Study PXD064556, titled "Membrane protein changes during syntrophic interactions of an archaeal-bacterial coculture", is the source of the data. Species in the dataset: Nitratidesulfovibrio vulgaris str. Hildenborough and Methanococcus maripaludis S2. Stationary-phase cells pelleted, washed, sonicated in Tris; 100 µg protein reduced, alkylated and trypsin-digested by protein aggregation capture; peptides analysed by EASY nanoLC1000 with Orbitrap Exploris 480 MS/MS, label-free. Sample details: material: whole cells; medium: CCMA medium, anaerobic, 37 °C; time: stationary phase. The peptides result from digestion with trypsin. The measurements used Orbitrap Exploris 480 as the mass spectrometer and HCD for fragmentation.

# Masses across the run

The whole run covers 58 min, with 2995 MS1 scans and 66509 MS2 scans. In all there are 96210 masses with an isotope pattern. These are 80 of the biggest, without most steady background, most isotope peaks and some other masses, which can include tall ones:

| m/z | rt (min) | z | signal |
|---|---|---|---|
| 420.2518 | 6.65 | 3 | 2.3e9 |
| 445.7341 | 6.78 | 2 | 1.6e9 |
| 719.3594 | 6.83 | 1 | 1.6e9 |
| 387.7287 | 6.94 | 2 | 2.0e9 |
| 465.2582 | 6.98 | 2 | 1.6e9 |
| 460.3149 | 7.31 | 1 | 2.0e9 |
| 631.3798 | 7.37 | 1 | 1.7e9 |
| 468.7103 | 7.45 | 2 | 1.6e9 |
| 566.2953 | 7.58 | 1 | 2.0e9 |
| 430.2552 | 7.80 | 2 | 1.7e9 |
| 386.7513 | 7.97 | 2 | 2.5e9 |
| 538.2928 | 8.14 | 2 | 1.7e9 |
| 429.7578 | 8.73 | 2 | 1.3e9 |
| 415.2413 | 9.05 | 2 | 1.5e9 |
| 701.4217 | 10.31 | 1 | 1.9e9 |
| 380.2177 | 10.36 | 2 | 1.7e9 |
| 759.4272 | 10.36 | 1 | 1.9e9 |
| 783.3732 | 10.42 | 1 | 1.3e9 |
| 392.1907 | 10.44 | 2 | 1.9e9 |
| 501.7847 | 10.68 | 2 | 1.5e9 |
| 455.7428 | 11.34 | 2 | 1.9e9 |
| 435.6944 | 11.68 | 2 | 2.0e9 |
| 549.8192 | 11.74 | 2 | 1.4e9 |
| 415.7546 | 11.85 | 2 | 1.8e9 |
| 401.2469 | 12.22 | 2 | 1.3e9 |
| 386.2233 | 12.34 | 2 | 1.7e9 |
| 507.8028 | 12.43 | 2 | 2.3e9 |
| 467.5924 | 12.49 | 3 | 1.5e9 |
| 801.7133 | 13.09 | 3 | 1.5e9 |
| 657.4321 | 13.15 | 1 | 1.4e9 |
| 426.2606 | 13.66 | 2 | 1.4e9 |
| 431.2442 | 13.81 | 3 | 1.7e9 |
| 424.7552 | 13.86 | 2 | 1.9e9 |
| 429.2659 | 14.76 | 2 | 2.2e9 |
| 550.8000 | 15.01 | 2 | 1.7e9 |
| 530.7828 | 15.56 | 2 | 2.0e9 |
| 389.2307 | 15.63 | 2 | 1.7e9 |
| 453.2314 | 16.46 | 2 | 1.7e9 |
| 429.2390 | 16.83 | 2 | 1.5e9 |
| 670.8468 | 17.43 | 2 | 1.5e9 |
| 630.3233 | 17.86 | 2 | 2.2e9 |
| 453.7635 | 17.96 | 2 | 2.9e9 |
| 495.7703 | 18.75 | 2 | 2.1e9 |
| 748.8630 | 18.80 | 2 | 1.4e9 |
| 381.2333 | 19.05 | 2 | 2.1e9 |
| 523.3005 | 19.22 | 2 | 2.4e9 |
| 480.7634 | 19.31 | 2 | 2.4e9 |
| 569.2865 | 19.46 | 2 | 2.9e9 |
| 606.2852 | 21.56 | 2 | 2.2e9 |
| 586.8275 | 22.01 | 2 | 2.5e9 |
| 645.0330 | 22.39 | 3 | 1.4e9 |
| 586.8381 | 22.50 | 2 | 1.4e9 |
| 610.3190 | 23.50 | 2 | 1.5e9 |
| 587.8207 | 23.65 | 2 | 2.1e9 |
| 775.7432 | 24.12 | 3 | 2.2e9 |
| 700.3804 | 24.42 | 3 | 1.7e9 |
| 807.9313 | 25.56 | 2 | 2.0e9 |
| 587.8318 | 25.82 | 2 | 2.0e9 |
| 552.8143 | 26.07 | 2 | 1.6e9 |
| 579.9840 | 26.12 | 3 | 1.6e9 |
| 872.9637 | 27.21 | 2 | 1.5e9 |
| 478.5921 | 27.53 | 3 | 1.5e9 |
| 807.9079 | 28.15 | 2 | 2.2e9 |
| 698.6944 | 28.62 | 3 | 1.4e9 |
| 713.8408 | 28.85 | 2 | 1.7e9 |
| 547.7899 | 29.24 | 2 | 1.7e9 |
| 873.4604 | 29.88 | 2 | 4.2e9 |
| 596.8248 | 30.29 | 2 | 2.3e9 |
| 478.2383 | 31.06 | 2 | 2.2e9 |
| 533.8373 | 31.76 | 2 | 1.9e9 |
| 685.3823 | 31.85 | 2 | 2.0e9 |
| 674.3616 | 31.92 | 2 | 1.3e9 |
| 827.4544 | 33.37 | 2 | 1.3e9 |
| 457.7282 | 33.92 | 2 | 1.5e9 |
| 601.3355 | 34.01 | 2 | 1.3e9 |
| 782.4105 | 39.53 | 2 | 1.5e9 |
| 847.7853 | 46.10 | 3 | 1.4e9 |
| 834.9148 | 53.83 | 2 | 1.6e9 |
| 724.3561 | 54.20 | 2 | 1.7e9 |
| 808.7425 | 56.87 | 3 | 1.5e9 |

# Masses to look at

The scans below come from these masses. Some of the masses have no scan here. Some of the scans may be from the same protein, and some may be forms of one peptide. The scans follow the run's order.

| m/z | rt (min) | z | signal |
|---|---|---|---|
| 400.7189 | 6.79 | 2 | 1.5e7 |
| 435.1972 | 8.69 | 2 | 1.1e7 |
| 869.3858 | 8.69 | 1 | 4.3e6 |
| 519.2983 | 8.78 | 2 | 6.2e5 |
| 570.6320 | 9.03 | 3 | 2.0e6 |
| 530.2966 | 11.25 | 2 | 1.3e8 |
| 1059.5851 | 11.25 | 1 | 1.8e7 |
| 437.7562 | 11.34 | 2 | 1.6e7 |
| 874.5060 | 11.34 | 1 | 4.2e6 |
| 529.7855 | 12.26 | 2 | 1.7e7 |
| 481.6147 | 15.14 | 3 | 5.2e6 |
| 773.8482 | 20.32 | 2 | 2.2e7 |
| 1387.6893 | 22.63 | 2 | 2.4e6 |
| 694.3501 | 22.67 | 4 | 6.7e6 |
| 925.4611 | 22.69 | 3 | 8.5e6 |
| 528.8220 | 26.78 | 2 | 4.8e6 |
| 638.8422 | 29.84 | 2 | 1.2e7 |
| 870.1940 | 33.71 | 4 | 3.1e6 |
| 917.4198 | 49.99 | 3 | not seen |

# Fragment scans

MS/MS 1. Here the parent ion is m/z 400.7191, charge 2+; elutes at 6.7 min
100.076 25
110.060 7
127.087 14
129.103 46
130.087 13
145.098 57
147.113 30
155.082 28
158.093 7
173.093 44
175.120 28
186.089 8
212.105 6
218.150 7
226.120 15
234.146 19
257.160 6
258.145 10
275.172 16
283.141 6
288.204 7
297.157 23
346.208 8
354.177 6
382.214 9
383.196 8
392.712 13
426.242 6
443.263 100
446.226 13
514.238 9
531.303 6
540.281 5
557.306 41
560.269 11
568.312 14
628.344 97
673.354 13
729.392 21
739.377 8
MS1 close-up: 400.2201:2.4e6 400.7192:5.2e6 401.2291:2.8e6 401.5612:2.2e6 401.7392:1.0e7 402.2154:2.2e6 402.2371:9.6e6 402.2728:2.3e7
Peak annotations: 147.113 y1 | 275.172 y2 | 346.208 y3 | 443.263 y4 | 557.306 y5 | 628.344 y6 | 729.392 y7 | 173.093 b2 | 129.103 y1-H2O | 130.087 y1-NH3 | 257.160 y2-H2O | 258.145 y2-NH3 | 540.281 y5-NH3 | 155.082 b2-H2O | 226.120 b3-H2O | 145.098 a2 | 158.093 int(AN-CO) | 186.089 int(AN) | 212.105 int(NP) | 283.141 int(ANP) | 297.157 int(PAQ) | 354.177 int(ANPA)
Plausible peptides:
1. ATANPAQK | 99%

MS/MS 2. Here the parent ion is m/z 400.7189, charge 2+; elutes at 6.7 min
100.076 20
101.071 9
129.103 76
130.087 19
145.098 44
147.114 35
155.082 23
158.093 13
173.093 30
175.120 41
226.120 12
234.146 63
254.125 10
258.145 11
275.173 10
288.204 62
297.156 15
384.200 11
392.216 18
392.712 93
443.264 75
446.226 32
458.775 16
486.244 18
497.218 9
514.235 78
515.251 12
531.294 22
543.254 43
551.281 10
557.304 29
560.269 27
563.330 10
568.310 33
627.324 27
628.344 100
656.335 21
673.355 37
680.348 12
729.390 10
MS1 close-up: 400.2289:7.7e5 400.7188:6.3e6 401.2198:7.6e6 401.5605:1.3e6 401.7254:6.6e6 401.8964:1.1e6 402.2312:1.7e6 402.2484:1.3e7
The same precursor as scan 1 and at about the same time. The peaks in common include scan 1's b2, y1, y2, y4, y5, y6 and y7.
Peak annotations: 147.114 y1 | 275.173 y2 | 443.264 y4 | 557.304 y5 | 628.344 y6 | 729.390 y7 | 173.093 b2 | 129.103 y1-H2O | 130.087 y1-NH3 | 258.145 y2-NH3 | 155.082 b2-H2O | 226.120 b3-H2O | 145.098 a2 | 297.156 int(PAQ) | 101.071 imm(Q)
Plausible peptides:
1. ATANPAQK | 99%

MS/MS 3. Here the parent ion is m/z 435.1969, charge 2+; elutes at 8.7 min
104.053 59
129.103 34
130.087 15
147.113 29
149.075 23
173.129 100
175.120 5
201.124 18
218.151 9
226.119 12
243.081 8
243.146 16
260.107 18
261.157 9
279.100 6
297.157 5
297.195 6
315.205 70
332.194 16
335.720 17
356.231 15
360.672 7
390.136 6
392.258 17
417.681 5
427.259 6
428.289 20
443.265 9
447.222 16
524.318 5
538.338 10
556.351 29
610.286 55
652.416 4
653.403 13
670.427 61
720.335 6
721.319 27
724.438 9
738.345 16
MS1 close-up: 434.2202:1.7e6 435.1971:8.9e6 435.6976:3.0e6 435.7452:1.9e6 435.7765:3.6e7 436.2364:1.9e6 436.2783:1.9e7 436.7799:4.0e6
Peak annotations: 147.113 y1 | 261.157 y2 | 332.194 y3 | 447.222 y4 | 610.286 y5 | 738.345 y6 | 260.107 b2 | 129.103 y1-H2O | 130.087 y1-NH3 | 243.146 y2-H2O | 720.335 y6-H2O | 721.319 y6-NH3 | 360.672 y6-H2O(2+) | 243.081 b2-NH3 | 104.053 imm(M)
Plausible peptides:
1. MQYDANK | 99%

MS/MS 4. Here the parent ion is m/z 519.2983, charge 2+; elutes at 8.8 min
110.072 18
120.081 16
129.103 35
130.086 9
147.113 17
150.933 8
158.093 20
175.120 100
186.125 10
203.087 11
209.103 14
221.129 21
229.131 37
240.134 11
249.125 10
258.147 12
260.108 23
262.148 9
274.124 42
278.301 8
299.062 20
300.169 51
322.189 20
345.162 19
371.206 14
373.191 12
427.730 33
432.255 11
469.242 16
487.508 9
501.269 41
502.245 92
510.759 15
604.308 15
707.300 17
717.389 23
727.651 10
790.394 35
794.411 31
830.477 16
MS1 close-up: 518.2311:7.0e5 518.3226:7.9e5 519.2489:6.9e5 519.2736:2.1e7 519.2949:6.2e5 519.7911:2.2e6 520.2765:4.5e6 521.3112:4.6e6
Peak annotations: no assignments
Plausible peptides: no peptide assigned

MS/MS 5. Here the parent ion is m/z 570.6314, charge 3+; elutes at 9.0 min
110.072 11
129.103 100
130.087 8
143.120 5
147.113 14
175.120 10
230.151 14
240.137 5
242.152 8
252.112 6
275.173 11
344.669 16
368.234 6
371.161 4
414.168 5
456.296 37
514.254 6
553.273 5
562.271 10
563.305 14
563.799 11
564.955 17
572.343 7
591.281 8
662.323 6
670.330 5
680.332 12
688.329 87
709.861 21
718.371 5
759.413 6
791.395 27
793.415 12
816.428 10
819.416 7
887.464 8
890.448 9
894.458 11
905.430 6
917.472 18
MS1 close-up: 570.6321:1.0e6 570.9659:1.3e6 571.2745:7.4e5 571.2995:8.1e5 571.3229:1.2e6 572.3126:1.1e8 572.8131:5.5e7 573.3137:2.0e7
Peak annotations: 147.113 y1 | 275.173 y3 | 591.281 y6 | 688.329 y7 | 344.669 y7(2+) | 816.428 y8 | 917.472 y9 | 709.861 y14(2+) | 791.395 y15(2+) | 680.332 b6 | 793.415 b7 | 894.458 b8 | 718.371 b13(2+) | 129.103 y1-H2O | 130.087 y1-NH3 | 670.330 y7-H2O | 662.323 b6-H2O | 564.955 precursor-NH3(3+) | 230.151 int(TK) | 414.168 int(PSND)
Plausible peptides:
1. KYGETTITKPSNDGAK | 99%

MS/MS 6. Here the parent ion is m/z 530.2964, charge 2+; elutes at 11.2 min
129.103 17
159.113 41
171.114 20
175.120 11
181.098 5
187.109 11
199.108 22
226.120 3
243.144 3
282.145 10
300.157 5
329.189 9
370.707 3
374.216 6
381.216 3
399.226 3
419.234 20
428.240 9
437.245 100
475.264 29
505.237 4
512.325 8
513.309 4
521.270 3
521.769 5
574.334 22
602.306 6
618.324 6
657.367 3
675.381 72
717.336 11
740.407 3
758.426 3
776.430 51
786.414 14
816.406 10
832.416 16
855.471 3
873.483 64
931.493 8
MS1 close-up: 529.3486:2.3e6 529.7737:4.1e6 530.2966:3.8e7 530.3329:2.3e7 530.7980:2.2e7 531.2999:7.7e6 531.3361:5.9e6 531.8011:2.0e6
Peak annotations: 175.120 y1 | 374.216 y3 | 475.264 y4 | 574.334 y5 | 675.381 y6 | 776.430 y7 | 873.483 y8 | 437.245 y8(2+) | 187.109 b2 | 657.367 y6-H2O | 329.189 y6-H2O(2+) | 758.426 y7-H2O | 855.471 y8-H2O | 428.240 y8-H2O(2+) | 159.113 a2 | 171.114 int(PT-CO) | 181.098 int(PT-H2O) | 199.108 int(PT) | 282.145 int(PTT-H2O) | 300.157 int(PTT) | 399.226 int(VPTT)
Plausible peptides:
1. SVPTTVTAQR | 99%

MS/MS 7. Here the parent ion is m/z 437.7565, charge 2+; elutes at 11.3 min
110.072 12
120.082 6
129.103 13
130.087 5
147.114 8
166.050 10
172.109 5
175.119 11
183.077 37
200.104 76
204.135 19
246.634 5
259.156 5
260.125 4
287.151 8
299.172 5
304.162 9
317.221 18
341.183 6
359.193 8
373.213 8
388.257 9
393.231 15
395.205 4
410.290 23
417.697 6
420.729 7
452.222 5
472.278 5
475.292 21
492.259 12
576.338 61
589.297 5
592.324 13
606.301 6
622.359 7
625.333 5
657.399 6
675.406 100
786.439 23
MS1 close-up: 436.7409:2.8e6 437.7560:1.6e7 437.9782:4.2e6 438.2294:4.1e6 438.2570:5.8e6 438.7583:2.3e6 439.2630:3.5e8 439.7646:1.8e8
Peak annotations: 147.114 y1 | 204.135 y2 | 317.221 y3 | 388.257 y4 | 475.292 y5 | 576.338 y6 | 675.406 y7 | 200.104 b2 | 299.172 b3 | 129.103 y1-H2O | 130.087 y1-NH3 | 657.399 y7-H2O | 786.439 y8-NH3 | 393.231 y8-H2O(2+) | 183.077 b2-NH3 | 172.109 a2 | 260.125 int(TSA) | 359.193 int(VTSA) | 373.213 int(TSAL)
Plausible peptides:
1. AQVTSALGK | 99%

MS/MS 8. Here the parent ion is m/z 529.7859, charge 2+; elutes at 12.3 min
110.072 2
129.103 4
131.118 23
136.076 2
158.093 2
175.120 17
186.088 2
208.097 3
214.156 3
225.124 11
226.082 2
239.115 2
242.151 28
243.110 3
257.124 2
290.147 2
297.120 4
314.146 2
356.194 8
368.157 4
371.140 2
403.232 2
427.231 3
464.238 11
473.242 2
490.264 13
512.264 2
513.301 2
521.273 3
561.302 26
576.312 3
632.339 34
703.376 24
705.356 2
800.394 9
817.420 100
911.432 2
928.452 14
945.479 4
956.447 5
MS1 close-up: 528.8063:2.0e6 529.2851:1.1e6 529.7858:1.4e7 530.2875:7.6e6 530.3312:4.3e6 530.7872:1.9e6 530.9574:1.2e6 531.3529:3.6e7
Peak annotations: 175.120 y1 | 290.147 y2 | 403.232 y3 | 490.264 y4 | 561.302 y5 | 632.339 y6 | 703.376 y7 | 817.420 y8 | 945.479 y9 | 473.242 y9(2+) | 242.151 b2 | 356.194 b3 | 427.231 b4 | 158.093 y1-NH3 | 800.394 y8-NH3 | 928.452 y9-NH3 | 464.238 y9-H2O(2+) | 225.124 b2-NH3 | 214.156 a2 | 521.273 precursor-NH3(2+) | 186.088 int(NA) | 243.110 int(QN) | 257.124 int(NAA) | 314.146 int(QNA)
Plausible peptides:
1. LQNAAASIDR | 99%

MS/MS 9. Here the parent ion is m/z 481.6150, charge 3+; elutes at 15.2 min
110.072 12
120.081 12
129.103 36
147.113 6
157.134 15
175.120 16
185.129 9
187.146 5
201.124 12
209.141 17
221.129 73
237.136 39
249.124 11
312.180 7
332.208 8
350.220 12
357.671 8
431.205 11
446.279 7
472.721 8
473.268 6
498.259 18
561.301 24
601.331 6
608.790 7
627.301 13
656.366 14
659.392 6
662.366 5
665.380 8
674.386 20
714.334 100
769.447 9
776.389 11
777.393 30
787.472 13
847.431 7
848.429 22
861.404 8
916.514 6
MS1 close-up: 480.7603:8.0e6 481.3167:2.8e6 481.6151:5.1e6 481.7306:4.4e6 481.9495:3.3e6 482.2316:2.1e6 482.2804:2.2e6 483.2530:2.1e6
Peak annotations: 147.113 y1 | 446.279 y4 | 561.301 y5 | 674.386 y6 | 787.472 y7 | 916.514 y8 | 601.331 y11(2+) | 665.380 y12(2+) | 656.366 b6 | 769.447 b7 | 129.103 y1-H2O
Plausible peptides:
1. IKADVELIDNGKK | 98%

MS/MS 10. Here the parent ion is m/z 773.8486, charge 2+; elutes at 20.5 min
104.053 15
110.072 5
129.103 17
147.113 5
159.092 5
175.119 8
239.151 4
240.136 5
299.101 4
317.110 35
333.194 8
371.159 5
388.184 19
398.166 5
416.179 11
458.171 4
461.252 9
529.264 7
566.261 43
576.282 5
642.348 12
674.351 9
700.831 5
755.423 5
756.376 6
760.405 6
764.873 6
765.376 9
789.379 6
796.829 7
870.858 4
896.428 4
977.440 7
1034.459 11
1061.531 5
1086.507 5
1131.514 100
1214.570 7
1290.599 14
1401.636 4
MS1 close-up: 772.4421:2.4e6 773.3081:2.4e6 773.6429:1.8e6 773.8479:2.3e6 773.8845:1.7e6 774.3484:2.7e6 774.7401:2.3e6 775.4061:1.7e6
Peak annotations: 175.119 y1 | 674.351 y6 | 789.379 y7 | 977.440 y9 | 1034.459 y10 | 1131.514 y11 | 566.261 y11(2+) | 317.110 b4 | 416.179 b5 | 529.264 y4-NH3 | 299.101 b4-H2O | 398.166 b5-H2O | 388.184 a5 | 458.171 int(PGGMD) | 104.053 imm(M)
Plausible peptides:
1. SGGDVPGGMDAGEIER | 90%

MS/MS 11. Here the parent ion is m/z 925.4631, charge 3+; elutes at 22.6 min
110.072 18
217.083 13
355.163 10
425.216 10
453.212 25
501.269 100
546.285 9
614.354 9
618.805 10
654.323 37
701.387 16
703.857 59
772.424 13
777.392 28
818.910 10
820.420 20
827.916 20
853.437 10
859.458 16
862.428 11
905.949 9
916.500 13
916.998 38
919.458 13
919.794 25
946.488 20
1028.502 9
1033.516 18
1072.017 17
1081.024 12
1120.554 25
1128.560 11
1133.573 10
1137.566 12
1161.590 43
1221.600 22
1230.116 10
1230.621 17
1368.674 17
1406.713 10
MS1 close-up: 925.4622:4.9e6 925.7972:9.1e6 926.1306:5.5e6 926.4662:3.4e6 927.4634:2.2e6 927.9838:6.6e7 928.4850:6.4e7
Peak annotations: 501.269 y5 | 614.354 y6 | 701.387 y7 | 772.424 y8 | 859.458 y9 | 946.488 y10 | 1033.516 y11 | 1120.554 y12 | 1221.600 y13 | 1368.674 y14 | 1161.590 y24(2+) | 1230.116 y25(2+) | 820.420 y25(3+) | 853.437 y26(3+) | 217.083 b2 | 453.212 b4 | 618.805 b12(2+) | 654.323 b13(2+) | 1406.713 b14 | 703.857 b14(2+) | 777.392 b15(2+) | 827.916 b16(2+) | 1081.024 b22(2+) | 1137.566 b23(2+) | 818.910 b16-H2O(2+) | 862.428 b17-H2O(2+) | 905.949 b18-H2O(2+) | 1028.502 b21-H2O(2+) | 1072.017 b22-H2O(2+) | 1128.560 b23-H2O(2+) | 425.216 a4 | 919.458 precursor-H2O(3+) | 919.794 precursor-NH3(3+) | 355.163 int(PGAE) | 110.072 imm(H) | 1230.621 y25(2+)+i
Plausible peptides:
1. SEVHGGTSRPVEAVFTSSSSASLPGAEK | 99%

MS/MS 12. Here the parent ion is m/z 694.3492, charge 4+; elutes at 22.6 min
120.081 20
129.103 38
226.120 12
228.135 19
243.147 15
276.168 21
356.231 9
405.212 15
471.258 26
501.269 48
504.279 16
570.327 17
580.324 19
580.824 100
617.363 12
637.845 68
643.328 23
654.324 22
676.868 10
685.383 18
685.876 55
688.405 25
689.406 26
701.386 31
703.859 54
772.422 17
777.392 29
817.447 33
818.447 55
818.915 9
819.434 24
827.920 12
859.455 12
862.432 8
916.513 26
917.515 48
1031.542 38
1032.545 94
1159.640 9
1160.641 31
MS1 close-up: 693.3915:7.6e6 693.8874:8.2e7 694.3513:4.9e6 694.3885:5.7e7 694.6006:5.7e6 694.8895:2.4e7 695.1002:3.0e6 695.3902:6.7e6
The same neutral mass as scan 11, at another charge and at about the same time. Recurring here: that scan's b13(2+), b14(2+), b15(2+), b16(2+), y5, y7, y8 and y9.
Peak annotations: 501.269 y5 | 701.386 y7 | 772.422 y8 | 859.455 y9 | 654.324 b13(2+) | 703.859 b14(2+) | 777.392 b15(2+) | 827.920 b16(2+) | 129.103 y1-H2O | 818.915 b16-H2O(2+) | 862.432 b17-H2O(2+) | 226.120 int(PGA) | 120.081 imm(F)
Plausible peptides:
1. SEVHGGTSRPVEAVFTSSSSASLPGAEK | 90%
Looks chimeric with: INKDVEALVETR/2 at m/z 693.89, with 228.135 b2 | 276.168 y2 | 356.231 b3 | 405.212 y3 | 471.258 b4 | 504.279 y4 | 570.327 b5 | 617.363 y5 | 688.405 y6 | 817.447 y7 | 916.513 y8 | 1031.542 y9 | 1159.640 y10

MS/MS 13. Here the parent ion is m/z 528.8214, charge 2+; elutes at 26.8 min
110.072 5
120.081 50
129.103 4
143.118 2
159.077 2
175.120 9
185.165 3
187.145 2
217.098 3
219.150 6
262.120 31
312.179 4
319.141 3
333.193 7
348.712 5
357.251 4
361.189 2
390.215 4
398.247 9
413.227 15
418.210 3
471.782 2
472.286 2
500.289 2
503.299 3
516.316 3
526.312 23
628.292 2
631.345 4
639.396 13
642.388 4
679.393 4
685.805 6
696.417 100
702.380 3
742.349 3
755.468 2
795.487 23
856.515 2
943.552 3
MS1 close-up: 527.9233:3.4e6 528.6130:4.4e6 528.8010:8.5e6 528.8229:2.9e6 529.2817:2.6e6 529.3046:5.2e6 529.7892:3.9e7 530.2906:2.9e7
Peak annotations: 357.251 y3 | 642.388 y6 | 755.468 y7 | 856.515 y8 | 943.552 y9 | 472.286 b5 | 129.103 y1-H2O
Plausible peptides:
1. ISTIGDIPIK | 90%
Looks chimeric with: GGFVGLLTHR/2 at m/z 528.80, with 175.120 y1 | 262.120 b3 | 312.179 y2 | 361.189 b4 | 413.227 y3 | 418.210 b5 | 526.312 y4 | 639.396 y5 | 696.417 y6 | 795.487 y7

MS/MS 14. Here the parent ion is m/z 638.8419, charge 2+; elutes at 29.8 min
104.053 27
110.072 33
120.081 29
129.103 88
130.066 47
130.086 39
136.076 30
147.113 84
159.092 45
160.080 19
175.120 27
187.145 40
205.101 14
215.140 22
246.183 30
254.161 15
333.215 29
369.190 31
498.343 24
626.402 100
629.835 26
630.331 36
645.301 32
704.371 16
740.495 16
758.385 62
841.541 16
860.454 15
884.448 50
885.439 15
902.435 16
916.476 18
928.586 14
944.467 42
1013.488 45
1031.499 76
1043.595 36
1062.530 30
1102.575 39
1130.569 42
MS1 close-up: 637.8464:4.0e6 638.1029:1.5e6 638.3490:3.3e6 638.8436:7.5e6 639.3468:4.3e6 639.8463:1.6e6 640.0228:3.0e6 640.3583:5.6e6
Peak annotations: 147.113 y1 | 246.183 y2 | 333.215 y3 | 254.161 b2 | 369.190 b3 | 645.301 b5 | 758.385 b6 | 944.467 b7 | 1031.499 b8 | 1130.569 b9 | 129.103 y1-H2O | 130.086 y1-NH3 | 1013.488 b8-H2O | 916.476 a7 | 1102.575 a9 | 629.835 precursor-H2O(2+) | 630.331 precursor-NH3(2+) | 120.081 imm(F) | 159.092 imm(W)
Plausible peptides:
1. RPDFELWSVK | 99%

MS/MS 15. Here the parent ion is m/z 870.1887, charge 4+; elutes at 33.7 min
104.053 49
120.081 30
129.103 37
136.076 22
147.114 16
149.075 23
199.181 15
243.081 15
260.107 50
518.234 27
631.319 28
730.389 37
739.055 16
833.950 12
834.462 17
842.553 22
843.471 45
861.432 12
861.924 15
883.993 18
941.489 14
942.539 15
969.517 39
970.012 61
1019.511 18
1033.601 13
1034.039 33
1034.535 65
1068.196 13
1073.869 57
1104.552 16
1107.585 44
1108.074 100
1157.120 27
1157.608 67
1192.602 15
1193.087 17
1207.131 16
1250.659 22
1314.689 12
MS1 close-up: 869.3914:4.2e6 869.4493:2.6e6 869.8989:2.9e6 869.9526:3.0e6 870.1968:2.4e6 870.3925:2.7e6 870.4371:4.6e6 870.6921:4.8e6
Peak annotations: 147.114 y1 | 833.950 y13(2+) | 969.517 y16(2+) | 1034.039 y17(2+) | 1107.585 y18(2+) | 1157.120 y19(2+) | 260.107 b2 | 129.103 y1-H2O | 243.081 b2-NH3 | 104.053 imm(M) | 120.081 imm(F) | 136.076 imm(Y) | 970.012 y16(2+)+i | 1034.535 y17(2+)+i
Plausible peptides:
1. MQYDANKQSVVFEGDVYVKRPDFELWSVK | 90%

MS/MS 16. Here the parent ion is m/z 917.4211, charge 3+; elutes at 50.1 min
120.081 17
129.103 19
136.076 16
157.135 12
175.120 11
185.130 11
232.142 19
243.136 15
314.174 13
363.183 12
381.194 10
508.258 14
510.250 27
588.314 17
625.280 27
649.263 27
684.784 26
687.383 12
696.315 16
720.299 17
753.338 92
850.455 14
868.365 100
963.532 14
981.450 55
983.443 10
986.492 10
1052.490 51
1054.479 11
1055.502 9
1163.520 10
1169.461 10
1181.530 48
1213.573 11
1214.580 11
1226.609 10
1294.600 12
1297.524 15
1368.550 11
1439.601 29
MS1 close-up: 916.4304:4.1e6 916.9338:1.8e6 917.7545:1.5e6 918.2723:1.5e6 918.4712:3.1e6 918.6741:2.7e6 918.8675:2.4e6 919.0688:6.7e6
Peak annotations: no assignments
Plausible peptides: unknown

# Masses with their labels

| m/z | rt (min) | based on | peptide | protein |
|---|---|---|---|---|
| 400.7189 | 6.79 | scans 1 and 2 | ATANPAQK | OstA family protein (A0A0H3A8B5) |
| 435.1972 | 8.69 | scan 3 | MQYDANK | OstA family protein (A0A0H3A8B5) |
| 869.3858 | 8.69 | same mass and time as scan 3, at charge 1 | MQYDANK | OstA family protein (A0A0H3A8B5) |
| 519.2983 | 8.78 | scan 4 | unknown | - |
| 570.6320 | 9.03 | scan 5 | KYGETTITKPSNDGAK | aroK |
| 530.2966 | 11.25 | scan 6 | SVPTTVTAQR | OstA family protein (A0A0H3A8B5) |
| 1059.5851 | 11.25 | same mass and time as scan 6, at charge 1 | SVPTTVTAQR | OstA family protein (A0A0H3A8B5) |
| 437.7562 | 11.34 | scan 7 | AQVTSALGK | L-lactate permease (Q728C1) |
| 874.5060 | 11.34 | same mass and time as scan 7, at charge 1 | AQVTSALGK | L-lactate permease (Q728C1) |
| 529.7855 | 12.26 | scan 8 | LQNAAASIDR | L-lactate permease (Q728C1) |
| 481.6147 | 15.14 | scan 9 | IKADVELIDNGKK | aroK |
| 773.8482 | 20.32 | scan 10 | SGGDVPGGMDAGEIER | OstA family protein (A0A0H3A8B5) |
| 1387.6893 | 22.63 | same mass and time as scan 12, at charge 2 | SEVHGGTSRPVEAVFTSSSSASLPGAEK | OstA family protein (A0A0H3A8B5) |
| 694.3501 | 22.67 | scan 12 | SEVHGGTSRPVEAVFTSSSSASLPGAEK | OstA family protein (A0A0H3A8B5) |
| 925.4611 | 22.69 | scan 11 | SEVHGGTSRPVEAVFTSSSSASLPGAEK | OstA family protein (A0A0H3A8B5) |
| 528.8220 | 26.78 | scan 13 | ISTIGDIPIK | aroK |
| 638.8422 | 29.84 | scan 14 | RPDFELWSVK | OstA family protein (A0A0H3A8B5) |
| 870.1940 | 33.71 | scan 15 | MQYDANKQSVVFEGDVYVKRPDFELWSVK | OstA family protein (A0A0H3A8B5) |
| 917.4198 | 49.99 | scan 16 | unknown | - |

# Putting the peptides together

- Scans 1, 2, 3, 6, 10, 11, 12, 14 and 15: 7 peptides of OstA family protein (Dvul_1507, A0A0H3A8B5, Nitratidesulfovibrio vulgaris). These scans cover residues 31-77, 90-105 and 164-191 of its 196 residues.
- Scans 5, 9 and 13: 3 peptides of Shikimate kinase (aroK, Q6M0F1, Methanococcus maripaludis). These scans cover residues 31-43, 79-88 and 265-280 of its 283 residues.
- Scans 7 and 8: 2 peptides of L-lactate permease (DVU_2683, Q728C1, Nitratidesulfovibrio vulgaris). These scans cover residues 350-358 and 476-485 of its 516 residues.